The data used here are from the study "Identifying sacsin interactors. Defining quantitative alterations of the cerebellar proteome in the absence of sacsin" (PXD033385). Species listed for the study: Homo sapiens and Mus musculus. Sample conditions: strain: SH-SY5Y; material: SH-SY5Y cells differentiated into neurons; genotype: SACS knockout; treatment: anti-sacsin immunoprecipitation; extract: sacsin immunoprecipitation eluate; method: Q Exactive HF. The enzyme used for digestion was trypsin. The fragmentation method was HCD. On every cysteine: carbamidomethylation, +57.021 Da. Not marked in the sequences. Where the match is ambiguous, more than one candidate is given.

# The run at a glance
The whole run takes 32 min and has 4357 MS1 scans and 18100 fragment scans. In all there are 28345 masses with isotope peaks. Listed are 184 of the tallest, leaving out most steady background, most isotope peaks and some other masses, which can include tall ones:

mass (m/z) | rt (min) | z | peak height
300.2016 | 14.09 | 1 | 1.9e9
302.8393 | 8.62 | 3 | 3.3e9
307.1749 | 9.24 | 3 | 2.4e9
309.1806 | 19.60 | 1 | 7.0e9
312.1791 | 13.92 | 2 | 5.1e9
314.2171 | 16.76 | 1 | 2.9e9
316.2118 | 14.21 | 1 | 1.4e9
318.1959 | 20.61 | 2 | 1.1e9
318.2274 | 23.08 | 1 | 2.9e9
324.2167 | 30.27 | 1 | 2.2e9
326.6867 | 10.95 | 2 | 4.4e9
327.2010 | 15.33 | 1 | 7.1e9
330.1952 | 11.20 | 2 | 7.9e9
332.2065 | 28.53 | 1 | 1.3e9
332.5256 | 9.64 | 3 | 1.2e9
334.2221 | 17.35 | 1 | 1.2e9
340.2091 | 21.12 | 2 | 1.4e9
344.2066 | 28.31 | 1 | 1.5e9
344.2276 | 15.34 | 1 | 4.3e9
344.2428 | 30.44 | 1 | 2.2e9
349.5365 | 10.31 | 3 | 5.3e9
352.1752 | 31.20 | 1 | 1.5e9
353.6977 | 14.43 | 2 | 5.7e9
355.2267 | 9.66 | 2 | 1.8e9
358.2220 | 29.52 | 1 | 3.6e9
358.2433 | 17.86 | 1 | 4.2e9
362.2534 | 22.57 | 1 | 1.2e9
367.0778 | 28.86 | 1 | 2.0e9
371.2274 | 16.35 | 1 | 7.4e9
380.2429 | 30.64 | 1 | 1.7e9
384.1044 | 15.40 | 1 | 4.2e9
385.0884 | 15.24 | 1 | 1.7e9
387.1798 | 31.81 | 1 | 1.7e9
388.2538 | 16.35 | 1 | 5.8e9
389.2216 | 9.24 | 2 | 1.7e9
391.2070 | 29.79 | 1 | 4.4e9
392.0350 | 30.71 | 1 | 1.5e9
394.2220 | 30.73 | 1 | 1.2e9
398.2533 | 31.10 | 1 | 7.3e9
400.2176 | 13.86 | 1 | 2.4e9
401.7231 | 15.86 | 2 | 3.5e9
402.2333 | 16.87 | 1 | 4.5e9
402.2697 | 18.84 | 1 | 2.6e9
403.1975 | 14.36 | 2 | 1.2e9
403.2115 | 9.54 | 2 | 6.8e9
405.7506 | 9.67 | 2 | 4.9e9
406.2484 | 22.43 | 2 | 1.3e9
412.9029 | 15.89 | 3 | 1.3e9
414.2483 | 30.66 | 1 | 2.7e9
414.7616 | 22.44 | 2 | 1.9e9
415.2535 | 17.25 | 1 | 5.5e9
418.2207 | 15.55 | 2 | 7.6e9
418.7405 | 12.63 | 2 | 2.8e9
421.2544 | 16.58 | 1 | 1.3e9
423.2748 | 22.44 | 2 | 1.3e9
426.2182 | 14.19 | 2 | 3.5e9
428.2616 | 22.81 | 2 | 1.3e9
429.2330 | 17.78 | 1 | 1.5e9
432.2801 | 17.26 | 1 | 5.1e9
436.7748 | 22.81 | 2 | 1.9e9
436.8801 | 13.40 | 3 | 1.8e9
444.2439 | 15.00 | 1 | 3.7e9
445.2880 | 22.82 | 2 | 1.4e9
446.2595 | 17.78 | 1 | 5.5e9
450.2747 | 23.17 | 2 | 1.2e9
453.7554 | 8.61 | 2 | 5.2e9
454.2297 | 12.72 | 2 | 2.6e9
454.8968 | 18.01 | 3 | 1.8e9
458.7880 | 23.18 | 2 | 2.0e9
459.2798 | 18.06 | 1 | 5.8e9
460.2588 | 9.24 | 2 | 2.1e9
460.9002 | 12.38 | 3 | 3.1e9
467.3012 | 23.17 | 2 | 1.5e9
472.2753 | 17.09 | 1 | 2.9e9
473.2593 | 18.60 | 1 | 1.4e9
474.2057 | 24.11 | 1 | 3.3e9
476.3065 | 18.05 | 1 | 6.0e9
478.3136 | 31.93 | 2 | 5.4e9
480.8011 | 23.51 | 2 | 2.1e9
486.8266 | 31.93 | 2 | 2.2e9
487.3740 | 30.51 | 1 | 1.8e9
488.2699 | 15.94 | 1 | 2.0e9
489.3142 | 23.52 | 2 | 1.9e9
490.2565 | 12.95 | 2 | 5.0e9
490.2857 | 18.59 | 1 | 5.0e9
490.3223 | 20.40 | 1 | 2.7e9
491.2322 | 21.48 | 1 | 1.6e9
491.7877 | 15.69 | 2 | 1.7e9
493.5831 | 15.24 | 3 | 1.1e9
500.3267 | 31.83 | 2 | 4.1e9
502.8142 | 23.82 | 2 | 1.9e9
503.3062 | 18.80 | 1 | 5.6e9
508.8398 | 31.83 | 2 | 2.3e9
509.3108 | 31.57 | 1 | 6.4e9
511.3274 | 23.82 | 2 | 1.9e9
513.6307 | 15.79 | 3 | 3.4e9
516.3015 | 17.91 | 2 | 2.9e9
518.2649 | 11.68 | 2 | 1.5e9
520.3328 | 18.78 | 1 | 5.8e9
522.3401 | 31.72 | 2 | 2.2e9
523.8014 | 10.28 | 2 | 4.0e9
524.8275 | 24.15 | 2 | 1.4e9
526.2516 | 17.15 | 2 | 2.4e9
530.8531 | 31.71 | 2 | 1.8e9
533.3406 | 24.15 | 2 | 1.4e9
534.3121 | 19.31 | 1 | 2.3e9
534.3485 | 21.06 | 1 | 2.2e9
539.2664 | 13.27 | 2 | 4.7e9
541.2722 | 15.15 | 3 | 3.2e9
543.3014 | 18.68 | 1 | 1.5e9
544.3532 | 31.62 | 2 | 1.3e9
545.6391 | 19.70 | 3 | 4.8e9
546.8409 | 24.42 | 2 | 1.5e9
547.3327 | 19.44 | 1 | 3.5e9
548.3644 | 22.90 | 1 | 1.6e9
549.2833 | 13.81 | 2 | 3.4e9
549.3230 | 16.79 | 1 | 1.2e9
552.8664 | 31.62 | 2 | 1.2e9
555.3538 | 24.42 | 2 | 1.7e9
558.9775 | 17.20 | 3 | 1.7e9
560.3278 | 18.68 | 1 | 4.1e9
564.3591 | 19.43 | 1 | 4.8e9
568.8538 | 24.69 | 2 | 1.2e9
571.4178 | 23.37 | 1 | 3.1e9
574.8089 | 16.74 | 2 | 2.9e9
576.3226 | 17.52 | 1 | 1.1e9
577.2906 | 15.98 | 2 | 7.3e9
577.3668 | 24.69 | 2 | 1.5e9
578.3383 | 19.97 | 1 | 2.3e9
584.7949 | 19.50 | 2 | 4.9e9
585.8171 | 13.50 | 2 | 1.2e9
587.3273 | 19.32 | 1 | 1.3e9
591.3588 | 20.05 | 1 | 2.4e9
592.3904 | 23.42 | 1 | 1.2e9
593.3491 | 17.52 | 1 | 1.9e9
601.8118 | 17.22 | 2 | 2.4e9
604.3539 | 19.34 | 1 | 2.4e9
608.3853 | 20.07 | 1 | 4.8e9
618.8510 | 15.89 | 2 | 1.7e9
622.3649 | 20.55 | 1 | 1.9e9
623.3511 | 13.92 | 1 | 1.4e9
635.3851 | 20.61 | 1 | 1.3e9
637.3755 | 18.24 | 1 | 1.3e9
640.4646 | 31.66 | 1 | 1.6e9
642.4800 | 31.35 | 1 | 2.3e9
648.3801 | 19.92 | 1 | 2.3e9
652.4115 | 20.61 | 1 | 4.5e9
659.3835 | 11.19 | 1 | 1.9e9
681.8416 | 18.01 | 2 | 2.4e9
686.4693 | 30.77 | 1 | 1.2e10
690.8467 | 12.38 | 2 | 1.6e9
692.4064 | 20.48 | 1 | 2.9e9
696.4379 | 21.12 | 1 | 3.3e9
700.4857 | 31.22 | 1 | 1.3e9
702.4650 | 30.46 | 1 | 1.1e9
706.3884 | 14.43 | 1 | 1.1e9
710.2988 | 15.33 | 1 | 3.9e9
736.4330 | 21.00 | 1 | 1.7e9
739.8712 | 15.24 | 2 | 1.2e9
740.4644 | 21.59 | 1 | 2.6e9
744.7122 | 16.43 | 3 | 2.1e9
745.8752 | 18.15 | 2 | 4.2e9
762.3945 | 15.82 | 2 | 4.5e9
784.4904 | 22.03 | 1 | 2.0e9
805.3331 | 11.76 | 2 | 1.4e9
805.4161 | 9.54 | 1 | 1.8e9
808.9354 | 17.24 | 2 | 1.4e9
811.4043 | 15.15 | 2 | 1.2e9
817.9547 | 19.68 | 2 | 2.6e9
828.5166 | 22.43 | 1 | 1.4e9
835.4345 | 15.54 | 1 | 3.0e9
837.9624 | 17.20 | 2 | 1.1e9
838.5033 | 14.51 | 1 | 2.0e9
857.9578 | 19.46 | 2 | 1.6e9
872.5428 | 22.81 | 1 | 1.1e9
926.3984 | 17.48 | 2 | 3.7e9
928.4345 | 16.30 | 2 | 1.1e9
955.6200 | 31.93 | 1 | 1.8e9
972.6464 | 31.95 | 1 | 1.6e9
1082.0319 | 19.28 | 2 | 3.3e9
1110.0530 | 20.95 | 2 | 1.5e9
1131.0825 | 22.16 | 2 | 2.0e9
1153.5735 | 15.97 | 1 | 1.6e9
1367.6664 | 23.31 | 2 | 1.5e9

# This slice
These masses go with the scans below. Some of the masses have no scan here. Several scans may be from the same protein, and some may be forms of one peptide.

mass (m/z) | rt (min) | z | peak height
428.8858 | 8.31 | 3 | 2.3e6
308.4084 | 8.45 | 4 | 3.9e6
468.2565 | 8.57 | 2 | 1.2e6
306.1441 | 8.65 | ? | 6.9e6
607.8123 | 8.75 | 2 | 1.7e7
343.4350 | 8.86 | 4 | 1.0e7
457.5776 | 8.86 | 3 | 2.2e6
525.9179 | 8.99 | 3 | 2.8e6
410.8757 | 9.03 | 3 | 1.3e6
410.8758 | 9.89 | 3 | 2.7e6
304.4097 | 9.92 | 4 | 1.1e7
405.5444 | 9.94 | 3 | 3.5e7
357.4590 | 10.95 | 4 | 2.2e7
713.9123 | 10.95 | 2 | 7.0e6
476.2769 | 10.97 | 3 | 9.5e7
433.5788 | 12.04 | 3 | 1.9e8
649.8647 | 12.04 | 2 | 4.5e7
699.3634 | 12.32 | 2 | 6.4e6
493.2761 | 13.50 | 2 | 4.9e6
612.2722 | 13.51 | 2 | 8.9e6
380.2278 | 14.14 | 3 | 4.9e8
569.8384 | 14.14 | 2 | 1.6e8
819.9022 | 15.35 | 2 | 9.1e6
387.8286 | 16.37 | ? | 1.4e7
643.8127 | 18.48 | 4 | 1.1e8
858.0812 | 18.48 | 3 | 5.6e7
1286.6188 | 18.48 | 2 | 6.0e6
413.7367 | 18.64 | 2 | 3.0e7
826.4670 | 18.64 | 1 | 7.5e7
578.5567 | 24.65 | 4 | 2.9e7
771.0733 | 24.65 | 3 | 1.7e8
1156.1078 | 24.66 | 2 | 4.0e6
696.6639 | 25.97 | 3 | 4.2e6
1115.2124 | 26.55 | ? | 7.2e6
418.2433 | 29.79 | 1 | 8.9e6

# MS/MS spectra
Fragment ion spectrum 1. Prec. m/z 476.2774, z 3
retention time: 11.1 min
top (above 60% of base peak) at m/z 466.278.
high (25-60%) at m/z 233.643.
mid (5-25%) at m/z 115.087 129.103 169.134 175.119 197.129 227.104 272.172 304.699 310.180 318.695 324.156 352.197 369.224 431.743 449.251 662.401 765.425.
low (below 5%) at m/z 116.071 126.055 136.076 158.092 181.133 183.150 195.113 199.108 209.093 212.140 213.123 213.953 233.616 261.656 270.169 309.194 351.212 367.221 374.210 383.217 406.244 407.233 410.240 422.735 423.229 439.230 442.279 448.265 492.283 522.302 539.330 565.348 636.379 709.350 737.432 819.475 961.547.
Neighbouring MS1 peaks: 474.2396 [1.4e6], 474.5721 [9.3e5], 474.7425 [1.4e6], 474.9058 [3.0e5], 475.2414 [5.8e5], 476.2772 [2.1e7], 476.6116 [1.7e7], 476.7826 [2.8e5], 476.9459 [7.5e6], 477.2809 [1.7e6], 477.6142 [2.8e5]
ID: KKNAPPEPVPPPR
Estimated probability: 99%
Labelled peaks:
y1	175.119
y2	272.172
y3	369.224
y4	466.278
y4++	233.643
y5	565.348
y6	662.401
b2++	129.103
b4	442.279
b5	539.330
b5++	270.169
b6	636.379
b6++	318.695
b7	765.425
b7++	383.217
b8++	431.743
b9	961.547
y1-NH3	158.092
y3-H2O	351.212
y3-NH3	352.197
y4-H2O	448.265
y4-NH3	449.251
b5-NH3	522.302
b5-NH3++	261.656
b6-NH3++	310.180
b7-H2O++	374.210
b8-H2O++	422.735
b8-NH3++	423.229
a7	737.432
int. PV-CO	169.134
int. PP	195.113
int. PV	197.129
int. PE-CO	199.108
int. PE-H2O	209.093
int. PE	227.104
int. PPE	324.156

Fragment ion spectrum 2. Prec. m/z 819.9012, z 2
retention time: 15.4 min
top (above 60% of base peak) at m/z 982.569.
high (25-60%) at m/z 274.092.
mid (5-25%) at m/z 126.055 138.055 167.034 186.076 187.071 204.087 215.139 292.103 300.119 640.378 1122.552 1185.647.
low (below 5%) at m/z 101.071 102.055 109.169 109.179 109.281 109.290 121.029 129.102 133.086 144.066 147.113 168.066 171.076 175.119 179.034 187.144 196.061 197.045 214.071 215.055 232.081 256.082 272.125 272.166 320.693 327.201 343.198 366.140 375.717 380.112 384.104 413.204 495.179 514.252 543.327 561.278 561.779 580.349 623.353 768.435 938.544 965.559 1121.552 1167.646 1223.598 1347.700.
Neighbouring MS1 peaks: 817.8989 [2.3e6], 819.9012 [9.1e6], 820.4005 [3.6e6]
ID: TLQPPSALR plus O-linked sugar of composition HexNAc1Hex1NeuAc1 (+656.228 Da), site not determined
Estimated probability: 90%
Labelled peaks:
y1	175.119
y5	543.327
y5++	272.166
y6	640.378
y6++	320.693
y7	768.435
b2	215.139
b3	343.198
y6-NH3	623.353
y7-H2O++	375.717
a2	187.144
ox HexNAc fragment	138.055
ox HexNAc fragment	144.066
ox HexNAc-2H2O	168.066
ox HexNAc-H2O	186.076
ox HexNAc	204.087
ox NeuAc-H2O	274.092
ox NeuAc	292.103
ox HexHexNAc	366.140
Y0	982.569
Y1	1185.647
Q immonium	101.071

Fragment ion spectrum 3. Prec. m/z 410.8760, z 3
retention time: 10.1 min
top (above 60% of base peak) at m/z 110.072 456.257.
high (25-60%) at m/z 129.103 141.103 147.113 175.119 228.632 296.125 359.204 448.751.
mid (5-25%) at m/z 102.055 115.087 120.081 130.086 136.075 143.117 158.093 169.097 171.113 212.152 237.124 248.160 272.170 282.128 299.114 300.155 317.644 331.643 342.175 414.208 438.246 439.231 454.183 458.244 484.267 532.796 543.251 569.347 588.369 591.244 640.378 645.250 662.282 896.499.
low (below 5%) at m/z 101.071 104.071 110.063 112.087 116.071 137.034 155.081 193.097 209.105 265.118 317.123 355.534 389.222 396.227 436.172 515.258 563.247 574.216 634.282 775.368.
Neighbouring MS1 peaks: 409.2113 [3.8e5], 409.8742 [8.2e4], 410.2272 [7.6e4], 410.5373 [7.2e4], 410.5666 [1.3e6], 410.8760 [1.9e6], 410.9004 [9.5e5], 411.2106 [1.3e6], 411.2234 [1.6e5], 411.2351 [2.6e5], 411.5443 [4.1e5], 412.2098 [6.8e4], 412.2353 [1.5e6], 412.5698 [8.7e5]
ID: H(+15.99)YHHALPPSR
Estimated probability: 70%
Labelled peaks:
y1	175.119
y3	359.204
y4	456.257
y4++	228.632
y5	569.347
y6	640.378
y7++	389.222
b2	317.123
b3	454.183
b4	591.244
b4++	296.125
b5	662.282
b5++	331.643
b6	775.368
y1-NH3	158.093
y3-NH3	342.175
y4-H2O	438.246
y4-NH3	439.231
y8-H2O++	448.751
b2-H2O	299.114
b3-H2O	436.172
a4	563.247
a5	634.282
int. HA	209.105
H immonium	110.072
R-NH3 immonium	112.087
Y immonium	136.075

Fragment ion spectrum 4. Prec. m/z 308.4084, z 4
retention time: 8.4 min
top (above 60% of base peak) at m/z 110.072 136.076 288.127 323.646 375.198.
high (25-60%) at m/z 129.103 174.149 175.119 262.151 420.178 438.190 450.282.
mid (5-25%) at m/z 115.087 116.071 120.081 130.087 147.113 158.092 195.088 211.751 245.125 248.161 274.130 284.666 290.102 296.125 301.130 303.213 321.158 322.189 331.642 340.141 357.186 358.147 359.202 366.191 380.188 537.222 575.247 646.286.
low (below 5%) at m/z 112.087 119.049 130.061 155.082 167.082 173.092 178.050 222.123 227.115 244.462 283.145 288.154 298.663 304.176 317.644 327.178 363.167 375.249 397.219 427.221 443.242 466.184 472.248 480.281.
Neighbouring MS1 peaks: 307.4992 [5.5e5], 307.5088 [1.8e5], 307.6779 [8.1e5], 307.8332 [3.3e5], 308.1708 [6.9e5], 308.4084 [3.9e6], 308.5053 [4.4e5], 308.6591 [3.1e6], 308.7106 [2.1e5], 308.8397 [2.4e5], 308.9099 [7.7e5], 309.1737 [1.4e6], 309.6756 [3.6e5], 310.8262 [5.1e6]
ID: HYHHALPP(+15.99)SR
Estimated probability: 70%
Labelled peaks:
y1	175.119
y2	262.151
y3	375.198
y4	472.248
y7++	397.219
b2	301.130
b3	438.190
b4	575.247
b4++	288.127
b5	646.286
b5++	323.646
b6++	380.188
y1-NH3	158.092
y2-NH3	245.125
y3-H2O	357.186
b3-H2O	420.178
int. HAL	322.189
H immonium	110.072
R-NH3 immonium	112.087
Y immonium	136.076

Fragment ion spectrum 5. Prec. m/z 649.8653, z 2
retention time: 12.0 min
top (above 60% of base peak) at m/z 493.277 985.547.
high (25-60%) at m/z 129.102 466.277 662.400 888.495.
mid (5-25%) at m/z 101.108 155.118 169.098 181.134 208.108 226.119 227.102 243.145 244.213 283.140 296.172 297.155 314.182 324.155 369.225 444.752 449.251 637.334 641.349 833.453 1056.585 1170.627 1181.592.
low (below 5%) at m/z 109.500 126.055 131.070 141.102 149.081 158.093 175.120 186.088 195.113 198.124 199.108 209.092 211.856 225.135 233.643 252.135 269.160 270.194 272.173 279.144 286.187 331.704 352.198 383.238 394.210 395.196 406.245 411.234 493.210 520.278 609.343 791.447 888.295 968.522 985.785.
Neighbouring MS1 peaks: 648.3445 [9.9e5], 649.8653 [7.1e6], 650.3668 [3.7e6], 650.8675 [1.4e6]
Compared with scan 1, this peptide measures about 128.09 Da lighter. The peaks in common include scan 1's y1, y2, y3, y4 and y6. Shifted by that mass: scan 1's b4 to 314.182 (b3 here), b5 to 411.234 (b4 here), b7 to 637.334 (b6 here), b9 to 833.453 (b8 here).
ID: KNAPPEPVPPPR
Estimated probability: 99%
Labelled peaks:
y1	175.120
y2	272.173
y3	369.225
y4	466.277
y6	662.400
y6++	331.704
y7	791.447
y8	888.495
y8++	444.752
y9	985.547
y9++	493.277
y10	1056.585
y11	1170.627
b2	243.145
b3	314.182
b4	411.234
b6	637.334
b8	833.453
y1-NH3	158.093
y3-NH3	352.198
y4-NH3	449.251
y9-NH3	968.522
y10-NH3++	520.278
b2-H2O	225.135
b2-NH3	226.119
b3-H2O	296.172
b3-NH3	297.155
b4-NH3	394.210
a1	101.108
a3	286.187
a4	383.238
precursor-NH3++	641.349
int. AP-CO	141.102
int. AP	169.098
int. NA	186.088
int. PP	195.113
int. PE-CO	199.108
int. PE-H2O	209.092
int. PE	227.102
int. NAP	283.140
int. PPE	324.155
int. APPE	395.196

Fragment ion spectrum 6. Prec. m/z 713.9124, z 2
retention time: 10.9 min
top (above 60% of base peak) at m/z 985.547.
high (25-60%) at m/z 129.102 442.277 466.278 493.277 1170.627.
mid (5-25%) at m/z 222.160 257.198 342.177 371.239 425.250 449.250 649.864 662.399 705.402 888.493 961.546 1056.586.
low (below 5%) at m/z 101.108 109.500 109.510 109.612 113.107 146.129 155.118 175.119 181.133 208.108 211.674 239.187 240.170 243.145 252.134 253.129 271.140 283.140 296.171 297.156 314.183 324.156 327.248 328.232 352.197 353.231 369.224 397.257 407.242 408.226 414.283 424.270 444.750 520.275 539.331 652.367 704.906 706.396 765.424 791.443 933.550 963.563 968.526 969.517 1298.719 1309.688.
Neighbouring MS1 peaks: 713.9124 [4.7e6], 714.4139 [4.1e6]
The same neutral mass as scan 1, at another charge and at about the same time. The peaks in common include that scan's b4, b5, b7, b9, y1, y3, y4 and y6.
ID: KKNAPPEPVPPPR
Estimated probability: 99%
Labelled peaks:
y1	175.119
y3	369.224
y4	466.278
y6	662.399
y7	791.443
y8	888.493
y8++	444.750
y9	985.547
y9++	493.277
y10	1056.586
y11	1170.627
y12	1298.719
y12++	649.864
b2	257.198
b3	371.239
b4	442.277
b5	539.331
b7	765.424
b9	961.546
y3-NH3	352.197
y4-NH3	449.250
y9-NH3	968.526
b2-H2O	239.187
b2-NH3	240.170
b3-H2O	353.231
b4-H2O	424.270
b4-NH3	425.250
a1	101.108
a4	414.283
a9	933.550
precursor-H2O++	704.906
precursor-NH3++	705.402
int. KN	243.145
int. NAP	283.140
int. KNA	314.183
int. PPE	324.156
int. PPEPV	520.275

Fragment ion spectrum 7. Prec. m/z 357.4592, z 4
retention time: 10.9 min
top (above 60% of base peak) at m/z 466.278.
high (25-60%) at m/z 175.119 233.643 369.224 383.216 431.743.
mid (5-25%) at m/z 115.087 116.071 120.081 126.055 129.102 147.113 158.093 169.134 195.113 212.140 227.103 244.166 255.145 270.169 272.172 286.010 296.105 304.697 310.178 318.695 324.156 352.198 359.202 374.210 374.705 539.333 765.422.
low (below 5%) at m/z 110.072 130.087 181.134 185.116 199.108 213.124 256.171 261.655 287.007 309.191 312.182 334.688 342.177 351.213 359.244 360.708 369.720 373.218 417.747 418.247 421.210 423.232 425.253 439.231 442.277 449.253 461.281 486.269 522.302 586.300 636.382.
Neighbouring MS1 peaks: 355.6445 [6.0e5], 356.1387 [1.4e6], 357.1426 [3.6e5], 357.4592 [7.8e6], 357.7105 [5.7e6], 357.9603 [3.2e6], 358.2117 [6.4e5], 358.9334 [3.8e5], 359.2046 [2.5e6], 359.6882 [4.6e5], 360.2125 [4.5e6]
The same neutral mass as scan 6, in a different charge state and at about the same time. Recurring here: that scan's b4, b5, b7, y1, y3 and y4.
ID: KKNAPPEPVPPPR
Estimated probability: 99%
Labelled peaks:
y1	175.119
y2	272.172
y3	369.224
y3++	185.116
y4	466.278
y4++	233.643
b2++	129.102
b4	442.277
b5	539.333
b5++	270.169
b6	636.382
b6++	318.695
b7	765.422
b7++	383.216
b8++	431.743
y1-NH3	158.093
y2-NH3	255.145
y3-H2O	351.213
y3-NH3	352.198
y4-NH3	449.253
b4-NH3	425.253
b5-NH3	522.302
b5-NH3++	261.655
b6-NH3++	310.178
b7-H2O++	374.210
b7-NH3++	374.705
b8-NH3++	423.232
int. PP	195.113
int. PE-CO	199.108
int. PE	227.103
int. PPE	324.156
int. PPEP	421.210

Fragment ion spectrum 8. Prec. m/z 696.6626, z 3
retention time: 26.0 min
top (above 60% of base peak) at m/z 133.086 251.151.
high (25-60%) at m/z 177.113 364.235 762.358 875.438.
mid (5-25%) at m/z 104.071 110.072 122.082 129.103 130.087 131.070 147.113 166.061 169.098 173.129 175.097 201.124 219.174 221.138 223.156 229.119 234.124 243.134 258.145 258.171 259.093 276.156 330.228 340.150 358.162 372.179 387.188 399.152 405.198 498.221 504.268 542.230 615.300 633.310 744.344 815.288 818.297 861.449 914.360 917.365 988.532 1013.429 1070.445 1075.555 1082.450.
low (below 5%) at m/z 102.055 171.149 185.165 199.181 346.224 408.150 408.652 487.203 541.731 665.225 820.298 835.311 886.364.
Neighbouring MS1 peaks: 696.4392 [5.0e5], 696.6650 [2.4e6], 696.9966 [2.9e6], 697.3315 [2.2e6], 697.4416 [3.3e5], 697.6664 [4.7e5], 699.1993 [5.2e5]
ID: LHLPADDVVSIIEEVEEK with an iron(III) ion in place of three protons (+52.911 Da); the site is not settled
Estimated probability: 90%
Labelled peaks:
y1	147.113
y2	276.156
y3	405.198
y4	504.268
y5	633.310
y6	762.358
y7	875.438
y9	1075.555
b2	251.151
b3	364.235
b7	815.288
b7++	408.150
b8	914.360
b9	1013.429
y1-H2O	129.103
y1-NH3	130.087
y2-H2O	258.145
y3-H2O	387.188
y5-H2O	615.300
y6-H2O	744.344
b3-H2O	346.224
b10-H2O	1082.450
b10-H2O++	541.731
a2	223.156
a8	886.364
int. PA	169.098
int. SI-CO	173.129
int. SI	201.124
int. EV	229.119
int. IE	243.134
int. EE	259.093
int. EEV-H2O	340.150
int. EEV	358.162
int. IEE	372.179
int. EEVE	487.203
E immonium	102.055
H immonium	110.072

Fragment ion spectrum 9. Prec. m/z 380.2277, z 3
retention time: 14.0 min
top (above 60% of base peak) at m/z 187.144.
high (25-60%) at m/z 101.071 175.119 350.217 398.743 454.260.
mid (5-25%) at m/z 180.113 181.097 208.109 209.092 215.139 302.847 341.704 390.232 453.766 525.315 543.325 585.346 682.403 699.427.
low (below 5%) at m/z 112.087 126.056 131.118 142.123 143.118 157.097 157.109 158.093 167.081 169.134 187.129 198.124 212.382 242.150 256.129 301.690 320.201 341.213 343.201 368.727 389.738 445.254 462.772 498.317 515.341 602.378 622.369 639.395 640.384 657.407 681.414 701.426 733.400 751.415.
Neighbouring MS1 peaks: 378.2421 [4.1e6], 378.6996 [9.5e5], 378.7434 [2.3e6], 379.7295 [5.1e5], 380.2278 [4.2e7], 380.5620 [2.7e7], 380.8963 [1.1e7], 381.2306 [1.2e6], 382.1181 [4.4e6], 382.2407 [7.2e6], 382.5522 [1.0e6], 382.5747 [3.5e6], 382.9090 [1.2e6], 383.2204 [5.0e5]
ID: TLQPPSALRR
Estimated probability: 99%
Labelled peaks:
y1	175.119
y4	515.341
y5	602.378
y5++	301.690
y6	699.427
y6++	350.217
y7++	398.743
y8++	462.772
b2	215.139
b3	343.201
y1-H2O	157.109
y1-NH3	158.093
y4-NH3	498.317
y5-NH3	585.346
y6-H2O	681.414
y6-NH3	682.403
y6-H2O++	341.213
y6-NH3++	341.704
y7-H2O++	389.738
y7-NH3++	390.232
y8-H2O++	453.766
y8-NH3++	454.260
a2	187.144
int. LQ	242.150
int. PSA	256.129
int. PSALR	525.315
int. PPSALR	622.369
Q immonium	101.071
R-NH3 immonium	112.087

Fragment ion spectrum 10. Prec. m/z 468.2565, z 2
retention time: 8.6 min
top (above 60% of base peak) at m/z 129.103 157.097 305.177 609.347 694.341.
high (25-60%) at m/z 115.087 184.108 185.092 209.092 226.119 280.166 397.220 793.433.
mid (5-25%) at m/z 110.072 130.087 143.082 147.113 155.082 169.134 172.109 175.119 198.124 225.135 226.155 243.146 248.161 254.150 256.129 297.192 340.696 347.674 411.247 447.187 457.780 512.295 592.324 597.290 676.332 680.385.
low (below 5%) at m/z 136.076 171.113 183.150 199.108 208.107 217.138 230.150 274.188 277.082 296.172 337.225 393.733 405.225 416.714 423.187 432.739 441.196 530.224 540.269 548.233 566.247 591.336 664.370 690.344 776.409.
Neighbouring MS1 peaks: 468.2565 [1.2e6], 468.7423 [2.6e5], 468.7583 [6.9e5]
ID: AAP(+15.99)APTHVR
Estimated probability: 90%
Labelled peaks:
y1	175.119
y2	274.188
y3	411.247
y4	512.295
y5	609.347
y5++	305.177
y6	680.385
y6++	340.696
y7	793.433
y7++	397.220
y8++	432.739
b2	143.082
b3	256.129
y5-H2O	591.336
y5-NH3	592.324
y5-H2O++	296.172
y7-NH3	776.409
a2	115.087
H immonium	110.072

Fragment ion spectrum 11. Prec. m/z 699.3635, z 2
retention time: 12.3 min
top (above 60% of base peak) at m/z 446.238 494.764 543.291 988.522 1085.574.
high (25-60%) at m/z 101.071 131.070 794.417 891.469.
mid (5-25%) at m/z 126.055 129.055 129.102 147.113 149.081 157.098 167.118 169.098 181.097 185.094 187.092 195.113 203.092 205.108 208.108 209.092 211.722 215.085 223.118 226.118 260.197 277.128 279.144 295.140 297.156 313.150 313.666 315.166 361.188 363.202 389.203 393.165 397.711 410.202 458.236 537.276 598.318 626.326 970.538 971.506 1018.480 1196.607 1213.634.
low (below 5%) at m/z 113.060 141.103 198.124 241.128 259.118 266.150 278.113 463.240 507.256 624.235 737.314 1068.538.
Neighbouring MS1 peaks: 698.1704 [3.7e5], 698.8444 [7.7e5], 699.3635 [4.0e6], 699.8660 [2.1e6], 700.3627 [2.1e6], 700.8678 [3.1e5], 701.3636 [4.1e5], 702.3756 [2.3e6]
ID: SPQPPPPAPAPARD
Estimated probability: 99%
Labelled peaks:
y3	361.188
y4	458.236
y6	626.326
y8	794.417
y8++	397.711
y9	891.469
y9++	446.238
y10	988.522
y10++	494.764
y11	1085.574
y11++	543.291
y12	1213.634
b2	185.094
b3	313.150
b4	410.202
b5	507.256
y8-NH3++	389.203
y12-NH3	1196.607
y12-H2O++	598.318
b3-H2O	295.140
a2	157.098
int. PA-CO	141.103
int. PP-CO	167.118
int. PA	169.098
int. PP	195.113
int. PQ-CO	198.124
int. PQ	226.118
int. PPA	266.150
int. PPPA	363.202
Q immonium	101.071

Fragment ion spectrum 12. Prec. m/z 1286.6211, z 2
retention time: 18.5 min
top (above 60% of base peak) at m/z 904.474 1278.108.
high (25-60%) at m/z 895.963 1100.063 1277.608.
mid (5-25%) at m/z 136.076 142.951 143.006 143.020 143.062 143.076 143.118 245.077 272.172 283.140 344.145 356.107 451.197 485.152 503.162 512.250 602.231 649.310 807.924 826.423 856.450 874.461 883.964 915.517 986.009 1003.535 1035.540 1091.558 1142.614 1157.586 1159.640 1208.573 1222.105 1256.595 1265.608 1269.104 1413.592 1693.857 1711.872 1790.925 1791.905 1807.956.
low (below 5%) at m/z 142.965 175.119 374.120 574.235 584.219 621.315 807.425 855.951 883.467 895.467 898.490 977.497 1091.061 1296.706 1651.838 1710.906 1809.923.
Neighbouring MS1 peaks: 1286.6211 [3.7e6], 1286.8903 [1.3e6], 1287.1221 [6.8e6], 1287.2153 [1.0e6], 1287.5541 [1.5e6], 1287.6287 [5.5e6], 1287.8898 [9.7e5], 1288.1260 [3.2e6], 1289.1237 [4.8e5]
ID: EEDEVYPPGPYHPFPNYIRPR
Estimated probability: 99%
Labelled peaks:
y1	175.119
y2	272.172
y7	915.517
y9	1159.640
y10	1296.706
y13++	807.425
y14	1710.906
y14++	855.951
y15	1807.956
y15++	904.474
y16++	986.009
y17++	1035.540
y18++	1100.063
y19++	1157.586
y20++	1222.105
b3	374.120
b4	503.162
b5	602.231
b12	1413.592
y7-NH3	898.490
y9-NH3	1142.614
y14-NH3	1693.857
y15-NH3	1790.925
y15-NH3++	895.963
y16-NH3++	977.497
y18-H2O++	1091.061
y18-NH3++	1091.558
b3-H2O	356.107
b4-H2O	485.152
b5-H2O	584.219
a5	574.235
precursor-H2O++	1277.608
precursor-NH3++	1278.108
int. ED	245.077
int. DEV	344.145
int. PPGPY	512.250
int. PPGPYH	649.310
Y immonium	136.076
y13++ M+1	807.924
y14++ M+1	856.450

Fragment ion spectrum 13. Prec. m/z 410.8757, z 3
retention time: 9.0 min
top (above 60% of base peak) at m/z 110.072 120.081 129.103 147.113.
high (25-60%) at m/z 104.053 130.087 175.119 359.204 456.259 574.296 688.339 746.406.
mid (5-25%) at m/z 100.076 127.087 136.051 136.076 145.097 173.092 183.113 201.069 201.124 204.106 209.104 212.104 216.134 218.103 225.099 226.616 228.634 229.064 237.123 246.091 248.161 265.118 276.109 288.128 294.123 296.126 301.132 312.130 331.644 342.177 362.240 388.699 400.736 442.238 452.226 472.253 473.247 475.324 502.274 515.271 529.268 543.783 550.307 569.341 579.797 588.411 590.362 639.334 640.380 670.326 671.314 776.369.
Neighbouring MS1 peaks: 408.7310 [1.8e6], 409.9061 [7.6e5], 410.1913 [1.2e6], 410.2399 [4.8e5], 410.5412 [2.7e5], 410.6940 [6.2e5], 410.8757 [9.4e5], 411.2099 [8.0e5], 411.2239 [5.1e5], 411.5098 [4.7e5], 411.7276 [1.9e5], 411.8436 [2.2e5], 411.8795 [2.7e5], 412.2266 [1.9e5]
ID: HYHH(+15.99)ALPPSR
Estimated probability: 35%
Other candidates: HYH(+15.99)HALPPSR (confidence 30%); H(+15.99)YHHALPPSR (confidence 5%)
Labelled peaks, taking the likeliest candidate:
y1	175.119
y3	359.204
y4	456.259
y4++	228.634
y5	569.341
y6	640.380
b2	301.132
b4++	296.126
b5++	331.644
y3-NH3	342.177
H immonium	110.072
Y immonium	136.076

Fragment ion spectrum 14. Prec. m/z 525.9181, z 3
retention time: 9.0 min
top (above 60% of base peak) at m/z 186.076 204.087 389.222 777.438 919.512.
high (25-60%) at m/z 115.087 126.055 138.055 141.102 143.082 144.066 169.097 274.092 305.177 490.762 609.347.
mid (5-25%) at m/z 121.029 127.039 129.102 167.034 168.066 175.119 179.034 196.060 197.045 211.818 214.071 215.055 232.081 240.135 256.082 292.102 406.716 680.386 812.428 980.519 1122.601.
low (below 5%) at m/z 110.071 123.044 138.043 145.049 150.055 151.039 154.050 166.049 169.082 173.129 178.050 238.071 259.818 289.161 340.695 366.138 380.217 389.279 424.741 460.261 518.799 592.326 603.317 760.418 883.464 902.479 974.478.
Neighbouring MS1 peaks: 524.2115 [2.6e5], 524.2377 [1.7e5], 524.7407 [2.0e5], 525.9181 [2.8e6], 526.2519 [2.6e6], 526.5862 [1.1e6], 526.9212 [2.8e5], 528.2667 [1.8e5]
ID: AAPAPT(+656.23)HVR
Estimated probability: 90%
Labelled peaks:
y1	175.119
y5	609.347
y5++	305.177
y6	680.386
y6++	340.695
y7	777.438
y7++	389.222
y7+++	259.818
y8++	424.741
b2	143.082
b3	240.135
y5-NH3	592.326
y7-NH3	760.418
y7-H2O++	380.217
a2	115.087
ox HexNAc fragment	138.055
ox HexNAc fragment	144.066
ox HexNAc-2H2O	168.066
ox HexNAc-H2O	186.076
ox HexNAc	204.087
ox NeuAc-H2O	274.092
ox NeuAc	292.102
ox HexHexNAc	366.138
Y0++	460.261
Y0	919.512
Y1	1122.601
int. AP-CO	141.102
int. AP	169.097
H immonium	110.071

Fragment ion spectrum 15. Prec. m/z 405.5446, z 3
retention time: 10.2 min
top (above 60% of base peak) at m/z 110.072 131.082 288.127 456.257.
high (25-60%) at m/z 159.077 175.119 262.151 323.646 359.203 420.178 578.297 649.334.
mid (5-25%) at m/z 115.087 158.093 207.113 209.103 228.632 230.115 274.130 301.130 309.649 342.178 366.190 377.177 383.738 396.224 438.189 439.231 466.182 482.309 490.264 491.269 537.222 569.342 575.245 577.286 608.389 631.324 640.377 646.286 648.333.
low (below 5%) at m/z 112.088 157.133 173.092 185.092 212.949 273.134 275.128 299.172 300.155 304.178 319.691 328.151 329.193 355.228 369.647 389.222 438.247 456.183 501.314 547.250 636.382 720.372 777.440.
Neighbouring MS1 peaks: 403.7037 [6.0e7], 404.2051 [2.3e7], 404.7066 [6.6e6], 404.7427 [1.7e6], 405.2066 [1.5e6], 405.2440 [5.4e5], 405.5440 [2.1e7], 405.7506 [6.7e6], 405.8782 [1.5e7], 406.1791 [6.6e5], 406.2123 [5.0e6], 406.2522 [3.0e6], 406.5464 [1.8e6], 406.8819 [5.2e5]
ID: HYHHALPPSR
Estimated probability: 99%
Labelled peaks:
y1	175.119
y2	262.151
y3	359.203
y4	456.257
y4++	228.632
y5	569.342
y6	640.377
y7	777.440
y7++	389.222
b2	301.130
b3	438.189
b4	575.245
b4++	288.127
b5	646.286
b5++	323.646
y1-NH3	158.093
y3-NH3	342.178
y4-H2O	438.247
y4-NH3	439.231
b3-H2O	420.178
a2	273.134
a4	547.250
int. PS	185.092
int. HA	209.103
int. HH	275.128
H immonium	110.072
R-NH3 immonium	112.088

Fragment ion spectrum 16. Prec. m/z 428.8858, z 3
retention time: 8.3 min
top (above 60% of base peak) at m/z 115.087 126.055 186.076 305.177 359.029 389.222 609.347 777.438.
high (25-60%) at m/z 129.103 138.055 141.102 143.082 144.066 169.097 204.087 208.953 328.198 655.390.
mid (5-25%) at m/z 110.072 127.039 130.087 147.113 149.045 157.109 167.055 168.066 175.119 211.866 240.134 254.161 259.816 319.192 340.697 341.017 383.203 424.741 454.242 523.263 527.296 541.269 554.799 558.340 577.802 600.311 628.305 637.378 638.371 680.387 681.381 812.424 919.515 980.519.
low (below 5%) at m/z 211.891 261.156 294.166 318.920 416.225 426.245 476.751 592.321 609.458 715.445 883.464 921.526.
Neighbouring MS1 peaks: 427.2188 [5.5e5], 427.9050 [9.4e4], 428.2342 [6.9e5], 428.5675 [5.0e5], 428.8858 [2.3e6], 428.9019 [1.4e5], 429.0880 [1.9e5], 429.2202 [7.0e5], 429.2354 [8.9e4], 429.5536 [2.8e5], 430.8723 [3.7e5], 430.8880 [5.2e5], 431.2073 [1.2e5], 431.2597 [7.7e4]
ID: AAPAPT(+365.13)HVR
Estimated probability: 90%
Labelled peaks:
y1	175.119
y5	609.347
y5++	305.177
y6	680.387
y6++	340.697
y7	777.438
y7++	389.222
y7+++	259.816
y8++	424.741
b2	143.082
b3	240.134
y1-H2O	157.109
y5-NH3	592.321
y8-NH3++	416.225
a2	115.087
ox HexNAc fragment	138.055
ox HexNAc fragment	144.066
ox HexNAc-2H2O	168.066
ox HexNAc-H2O	186.076
ox HexNAc	204.087
Y0	919.515
int. AP-CO	141.102
int. AP	169.097
H immonium	110.072

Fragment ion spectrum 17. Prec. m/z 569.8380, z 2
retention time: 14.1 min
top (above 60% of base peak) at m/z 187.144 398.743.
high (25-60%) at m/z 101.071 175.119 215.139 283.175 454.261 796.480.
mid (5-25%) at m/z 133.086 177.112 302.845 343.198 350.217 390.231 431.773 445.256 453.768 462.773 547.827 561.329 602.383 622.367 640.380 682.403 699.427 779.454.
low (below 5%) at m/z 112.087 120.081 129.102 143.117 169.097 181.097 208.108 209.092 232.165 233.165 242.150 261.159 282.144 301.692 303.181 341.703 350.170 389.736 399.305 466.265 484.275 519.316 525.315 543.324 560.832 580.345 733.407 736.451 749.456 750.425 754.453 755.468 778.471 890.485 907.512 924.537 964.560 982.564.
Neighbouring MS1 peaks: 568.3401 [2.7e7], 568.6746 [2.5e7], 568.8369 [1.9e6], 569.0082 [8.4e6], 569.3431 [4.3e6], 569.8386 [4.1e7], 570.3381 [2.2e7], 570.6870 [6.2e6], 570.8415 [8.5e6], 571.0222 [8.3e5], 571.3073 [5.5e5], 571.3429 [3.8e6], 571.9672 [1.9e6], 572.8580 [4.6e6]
Same neutral mass as scan 9, at another charge and at about the same time. Shared peaks include that scan's b2, b3, y1, y5++, y6, y6++, y7++ and y8++.
ID: TLQPPSALRR
Estimated probability: 99%
Labelled peaks:
y1	175.119
y5++	301.692
y6	699.427
y6++	350.217
y7	796.480
y7++	398.743
y8	924.537
y8++	462.773
y9++	519.316
b2	215.139
b3	343.198
b9	964.560
y6-NH3	682.403
y6-NH3++	341.703
y7-H2O	778.471
y7-NH3	779.454
y7-H2O++	389.736
y7-NH3++	390.231
y8-NH3	907.512
y8-H2O++	453.768
y8-NH3++	454.261
a2	187.144
precursor-H2O++	560.832
precursor-NH3++	561.329
int. LQ	242.150
int. PPS	282.144
int. PPSAL	466.265
int. PSALR	525.315
int. PPSALR	622.367
Q immonium	101.071
R-NH3 immonium	112.087

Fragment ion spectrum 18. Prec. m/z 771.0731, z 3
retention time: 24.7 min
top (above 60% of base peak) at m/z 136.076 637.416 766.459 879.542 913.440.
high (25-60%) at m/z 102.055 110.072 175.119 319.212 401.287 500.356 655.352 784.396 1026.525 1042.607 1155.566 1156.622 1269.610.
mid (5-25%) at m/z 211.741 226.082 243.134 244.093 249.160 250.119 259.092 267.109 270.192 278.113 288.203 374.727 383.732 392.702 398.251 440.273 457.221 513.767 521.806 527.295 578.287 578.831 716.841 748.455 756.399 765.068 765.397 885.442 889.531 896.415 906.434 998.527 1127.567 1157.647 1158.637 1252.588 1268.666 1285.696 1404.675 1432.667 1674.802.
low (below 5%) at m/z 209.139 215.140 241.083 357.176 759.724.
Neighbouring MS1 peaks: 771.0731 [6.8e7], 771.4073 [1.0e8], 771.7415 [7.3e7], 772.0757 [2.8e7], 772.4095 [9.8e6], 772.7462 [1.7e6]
ID: RLQEQEELENYIEHVLLR
Estimated probability: 99%
Labelled peaks:
y1	175.119
y2	288.203
y3	401.287
y4	500.356
y5	637.416
y5++	319.212
y6	766.459
y6++	383.732
y7	879.542
y7++	440.273
y8	1042.607
y8++	521.806
y9++	578.831
y10	1285.696
b2	270.192
b3	398.251
b4	527.295
b5	655.352
b6	784.396
b6++	392.702
b7	913.440
b7++	457.221
b8	1026.525
b8++	513.767
b9	1155.566
b9++	578.287
b10	1269.610
b11	1432.667
b11++	716.841
b13	1674.802
b14++	906.434
y6-H2O	748.455
y6-H2O++	374.727
y10-NH3	1268.666
b7-NH3	896.415
b10-NH3	1252.588
a6	756.399
a7	885.442
a8	998.527
a9	1127.567
a11	1404.675
precursor-H2O+++	765.068
precursor-NH3+++	765.397
int. EL-CO	215.140
int. EN-H2O	226.082
int. EE-H2O	241.083
int. EL	243.134
int. EN	244.093
int. NY-CO	250.119
int. EE	259.092
int. EH	267.109
int. NY	278.113
int. LEN	357.176
E immonium	102.055
H immonium	110.072
Y immonium	136.076

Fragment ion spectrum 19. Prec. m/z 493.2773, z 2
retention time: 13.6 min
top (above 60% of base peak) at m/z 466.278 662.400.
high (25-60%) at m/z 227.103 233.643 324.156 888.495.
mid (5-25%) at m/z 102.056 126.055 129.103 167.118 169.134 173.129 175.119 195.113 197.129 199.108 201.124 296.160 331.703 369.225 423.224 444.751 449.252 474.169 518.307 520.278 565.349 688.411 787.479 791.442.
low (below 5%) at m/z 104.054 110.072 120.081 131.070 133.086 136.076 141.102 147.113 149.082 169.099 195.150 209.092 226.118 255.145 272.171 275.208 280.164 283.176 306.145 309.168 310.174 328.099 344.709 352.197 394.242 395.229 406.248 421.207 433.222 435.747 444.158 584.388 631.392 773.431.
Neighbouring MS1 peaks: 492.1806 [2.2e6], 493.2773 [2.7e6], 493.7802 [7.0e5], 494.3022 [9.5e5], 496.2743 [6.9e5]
Compared with scan 5, the neutral mass is about 313.18 Da lighter. Shared peaks include scan 5's y2, y3, y4, y6, y6++, y7, y8 and y8++. Moved by the same mass: that scan's b6 to 324.156 (b3 here), b8 to 520.278 (b5 here).
ID: PPEPVPPPR
Estimated probability: 99%
Labelled peaks:
y1	175.119
y2	272.171
y3	369.225
y4	466.278
y4++	233.643
y5	565.349
y5++	283.176
y6	662.400
y6++	331.703
y7	791.442
y8	888.495
y8++	444.751
b2	195.113
b3	324.156
b4	421.207
b5	520.278
y2-NH3	255.145
y3-NH3	352.197
y4-NH3	449.252
y7-H2O	773.431
y8-H2O++	435.747
b3-H2O	306.145
a2	167.118
a3	296.160
int. PV-CO	169.134
int. PV	197.129
int. PE-CO	199.108
int. PE-H2O	209.092
int. PE	227.103
int. PEPV	423.224
E immonium	102.056

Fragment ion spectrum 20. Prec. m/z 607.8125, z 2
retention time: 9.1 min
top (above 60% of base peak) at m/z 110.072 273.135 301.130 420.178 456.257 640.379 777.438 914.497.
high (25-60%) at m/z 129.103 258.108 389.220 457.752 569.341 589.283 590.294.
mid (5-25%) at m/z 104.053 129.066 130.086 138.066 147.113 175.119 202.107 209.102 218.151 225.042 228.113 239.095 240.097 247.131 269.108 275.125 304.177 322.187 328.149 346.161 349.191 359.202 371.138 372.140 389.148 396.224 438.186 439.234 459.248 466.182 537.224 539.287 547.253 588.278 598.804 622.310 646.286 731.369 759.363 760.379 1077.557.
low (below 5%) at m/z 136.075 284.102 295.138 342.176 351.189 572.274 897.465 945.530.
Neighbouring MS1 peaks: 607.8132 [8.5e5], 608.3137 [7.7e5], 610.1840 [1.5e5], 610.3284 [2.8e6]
Same neutral mass as scan 15, at another charge. Recurring here: scan 15's b5, y1, y3, y4, y5, y6, y7 and y7++.
ID: HYHHALPPSR
Estimated probability: 99%
Labelled peaks:
y1	175.119
y3	359.202
y4	456.257
y5	569.341
y6	640.379
y7	777.438
y7++	389.220
y8	914.497
y8++	457.752
y9	1077.557
y9++	539.287
b2	301.130
b3	438.186
b5	646.286
b6	759.363
y3-NH3	342.176
y4-NH3	439.234
y8-NH3	897.465
b3-H2O	420.178
a2	273.135
precursor-H2O++	598.804
int. HA	209.102
int. HH-CO	247.131
int. HH	275.125
int. HAL	322.187
int. HHA	346.161
int. HHAL	459.248
H immonium	110.072
Y immonium	136.075

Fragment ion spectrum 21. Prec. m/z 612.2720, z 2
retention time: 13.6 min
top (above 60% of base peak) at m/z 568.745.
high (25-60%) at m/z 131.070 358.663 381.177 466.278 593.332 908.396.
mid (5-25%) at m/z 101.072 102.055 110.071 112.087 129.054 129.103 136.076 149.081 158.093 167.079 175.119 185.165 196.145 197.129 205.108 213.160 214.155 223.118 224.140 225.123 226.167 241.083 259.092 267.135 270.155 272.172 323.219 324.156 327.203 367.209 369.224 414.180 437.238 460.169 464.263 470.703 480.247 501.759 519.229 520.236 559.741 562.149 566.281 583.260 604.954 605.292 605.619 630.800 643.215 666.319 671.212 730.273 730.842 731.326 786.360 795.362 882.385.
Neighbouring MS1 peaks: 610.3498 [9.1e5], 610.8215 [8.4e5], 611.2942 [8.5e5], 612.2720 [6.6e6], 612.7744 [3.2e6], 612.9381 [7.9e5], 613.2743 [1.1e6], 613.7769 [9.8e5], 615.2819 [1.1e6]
ID: NAPPEPVPPPR with an iron(III) ion in place of three protons (+52.911 Da) (unlocalised)
Estimated probability: 40%
Labelled peaks:
y1	175.119
y2	272.172
y3	369.224
y4	466.278
b5	562.149
a2	158.093
R-NH3 immonium	112.087

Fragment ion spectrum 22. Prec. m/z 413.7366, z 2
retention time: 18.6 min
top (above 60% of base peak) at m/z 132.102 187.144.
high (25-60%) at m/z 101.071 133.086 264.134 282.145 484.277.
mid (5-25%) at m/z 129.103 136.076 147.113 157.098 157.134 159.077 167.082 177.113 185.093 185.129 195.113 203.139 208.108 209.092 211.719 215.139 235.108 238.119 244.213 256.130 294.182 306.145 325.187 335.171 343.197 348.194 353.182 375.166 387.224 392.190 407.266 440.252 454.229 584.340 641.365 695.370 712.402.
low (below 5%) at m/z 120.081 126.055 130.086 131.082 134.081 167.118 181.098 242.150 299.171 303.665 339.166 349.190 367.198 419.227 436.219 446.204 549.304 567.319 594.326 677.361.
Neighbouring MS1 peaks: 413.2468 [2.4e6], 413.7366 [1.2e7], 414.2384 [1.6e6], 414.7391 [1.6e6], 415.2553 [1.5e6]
Compared with scan 9, the neutral mass is about 312.20 Da lighter. Recurring here: scan 9's b2 and b3. Shifted by that mass: scan 9's y4 to 203.139 (y2 here), y6 to 387.224 (y4 here).
ID: TLQPPSAL
Estimated probability: 95%
Labelled peaks:
y1	132.102
y2	203.139
y4	387.224
y5	484.277
b2	215.139
b3	343.197
b4	440.252
b7	695.370
y2-H2O	185.129
y6-H2O	594.326
b3-H2O	325.187
b7-H2O	677.361
a2	187.144
int. PSA-H2O	238.119
int. PSA	256.130
int. PPS-H2O	264.134
int. PPS	282.145
int. PPSA	353.182
Q immonium	101.071

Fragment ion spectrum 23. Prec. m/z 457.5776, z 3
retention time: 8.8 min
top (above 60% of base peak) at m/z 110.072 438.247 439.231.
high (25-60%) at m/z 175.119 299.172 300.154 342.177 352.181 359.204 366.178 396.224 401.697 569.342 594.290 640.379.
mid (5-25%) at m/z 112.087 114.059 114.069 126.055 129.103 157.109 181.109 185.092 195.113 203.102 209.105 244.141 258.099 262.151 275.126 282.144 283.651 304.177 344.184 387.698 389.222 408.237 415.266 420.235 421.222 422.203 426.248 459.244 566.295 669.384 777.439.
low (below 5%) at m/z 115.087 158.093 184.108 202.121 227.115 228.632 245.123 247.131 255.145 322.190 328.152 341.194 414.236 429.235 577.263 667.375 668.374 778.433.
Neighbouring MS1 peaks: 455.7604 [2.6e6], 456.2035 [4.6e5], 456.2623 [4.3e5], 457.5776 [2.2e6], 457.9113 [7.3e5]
Relative to scan 15, the neutral mass is about 156.10 Da heavier. Recurring here: scan 15's y1, y2, y3, y4++, y5, y6, y7 and y7++. Shifted by that mass, divided by the ion's charge: that scan's b3 to 594.290 (b4 here), b4++ to 366.178 (b5++ here), b5++ to 401.697 (b6++ here).
ID: RHYHHALPPSR
Estimated probability: 99%
Labelled peaks:
y1	175.119
y2	262.151
y3	359.204
y4++	228.632
y5	569.342
y6	640.379
y7	777.439
y7++	389.222
b4	594.290
b5++	366.178
b6++	401.697
y1-H2O	157.109
y1-NH3	158.093
y2-H2O	244.141
y2-NH3	245.123
y3-H2O	341.194
y3-NH3	342.177
y4-H2O	438.247
y4-NH3	439.231
b4-NH3	577.263
a3	429.235
a4	566.295
int. HA-CO	181.109
int. PS	185.092
int. PP	195.113
int. HA	209.105
int. HH-CO	247.131
int. HH	275.126
int. PPS	282.144
int. HAL	322.190
int. HHAL	459.244
H immonium	110.072
R-NH3 immonium	112.087

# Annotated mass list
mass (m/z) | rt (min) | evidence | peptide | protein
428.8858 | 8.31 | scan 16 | AAPAPT(+365.13)HVR | VGF
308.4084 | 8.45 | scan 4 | HYHHALPP(+15.99)SR (uncertain) | VGF, if the peptide is right
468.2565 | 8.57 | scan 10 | AAP(+15.99)APTHVR | VGF
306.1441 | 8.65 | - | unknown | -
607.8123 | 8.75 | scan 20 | HYHHALPPSR | VGF
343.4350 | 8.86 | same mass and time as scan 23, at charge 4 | RHYHHALPPSR | VGF
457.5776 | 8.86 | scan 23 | RHYHHALPPSR | VGF
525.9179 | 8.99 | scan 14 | AAPAPT(+656.23)HVR | VGF
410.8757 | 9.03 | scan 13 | HYHH(+15.99)ALPPSR (only a guess) | VGF, if the peptide is right
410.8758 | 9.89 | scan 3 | H(+15.99)YHHALPPSR (uncertain) | VGF, if the peptide is right
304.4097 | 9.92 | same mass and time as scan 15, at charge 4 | HYHHALPPSR | VGF
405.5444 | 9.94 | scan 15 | HYHHALPPSR | VGF
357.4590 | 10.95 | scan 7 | KKNAPPEPVPPPR | VGF
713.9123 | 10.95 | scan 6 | KKNAPPEPVPPPR | VGF
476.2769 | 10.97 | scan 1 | KKNAPPEPVPPPR | VGF
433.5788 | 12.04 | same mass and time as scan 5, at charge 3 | KNAPPEPVPPPR | VGF
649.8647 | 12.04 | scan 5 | KNAPPEPVPPPR | VGF
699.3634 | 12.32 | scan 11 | SPQPPPPAPAPARD | VGF
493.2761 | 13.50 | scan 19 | PPEPVPPPR | VGF
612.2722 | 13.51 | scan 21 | NAPPEPVPPPR + an iron(III) ion in place of three protons (+52.911 Da) (site open) (only a guess) | VGF, if the peptide is right
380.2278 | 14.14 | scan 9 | TLQPPSALRR | VGF
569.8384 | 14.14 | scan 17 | TLQPPSALRR | VGF
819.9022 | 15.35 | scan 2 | TLQPPSALR and O-linked sugar of composition HexNAc1Hex1NeuAc1 (+656.228 Da), position not fixed by the fragments | VGF
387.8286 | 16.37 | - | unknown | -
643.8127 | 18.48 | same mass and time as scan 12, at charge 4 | EEDEVYPPGPYHPFPNYIRPR | VGF
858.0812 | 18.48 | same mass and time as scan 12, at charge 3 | EEDEVYPPGPYHPFPNYIRPR | VGF
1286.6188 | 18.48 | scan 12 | EEDEVYPPGPYHPFPNYIRPR | VGF
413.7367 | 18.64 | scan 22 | TLQPPSAL | VGF
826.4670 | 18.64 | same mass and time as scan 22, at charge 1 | TLQPPSAL | VGF
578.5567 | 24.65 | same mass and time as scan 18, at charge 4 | RLQEQEELENYIEHVLLR | VGF
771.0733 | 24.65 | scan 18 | RLQEQEELENYIEHVLLR | VGF
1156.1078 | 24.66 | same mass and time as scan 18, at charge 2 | RLQEQEELENYIEHVLLR | VGF
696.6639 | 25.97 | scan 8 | LHLPADDVVSIIEEVEEK with an iron(III) ion in place of three protons (+52.911 Da); the site is not settled | VGF
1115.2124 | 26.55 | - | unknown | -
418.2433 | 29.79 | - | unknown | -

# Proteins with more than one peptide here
- Scans 1, 2, 5, 6, 7, 8, 9, 10, 11, 12, 14, 15, 16, 17, 18, 19, 20, 22 and 23: 13 peptides of Neurosecretory protein VGF (VGF, O15240). These scans cover residues 462-479, 483-518, 533-574 and 596-613 of its 615 residues. Scans 3, 4, 13 and 21 may belong here too.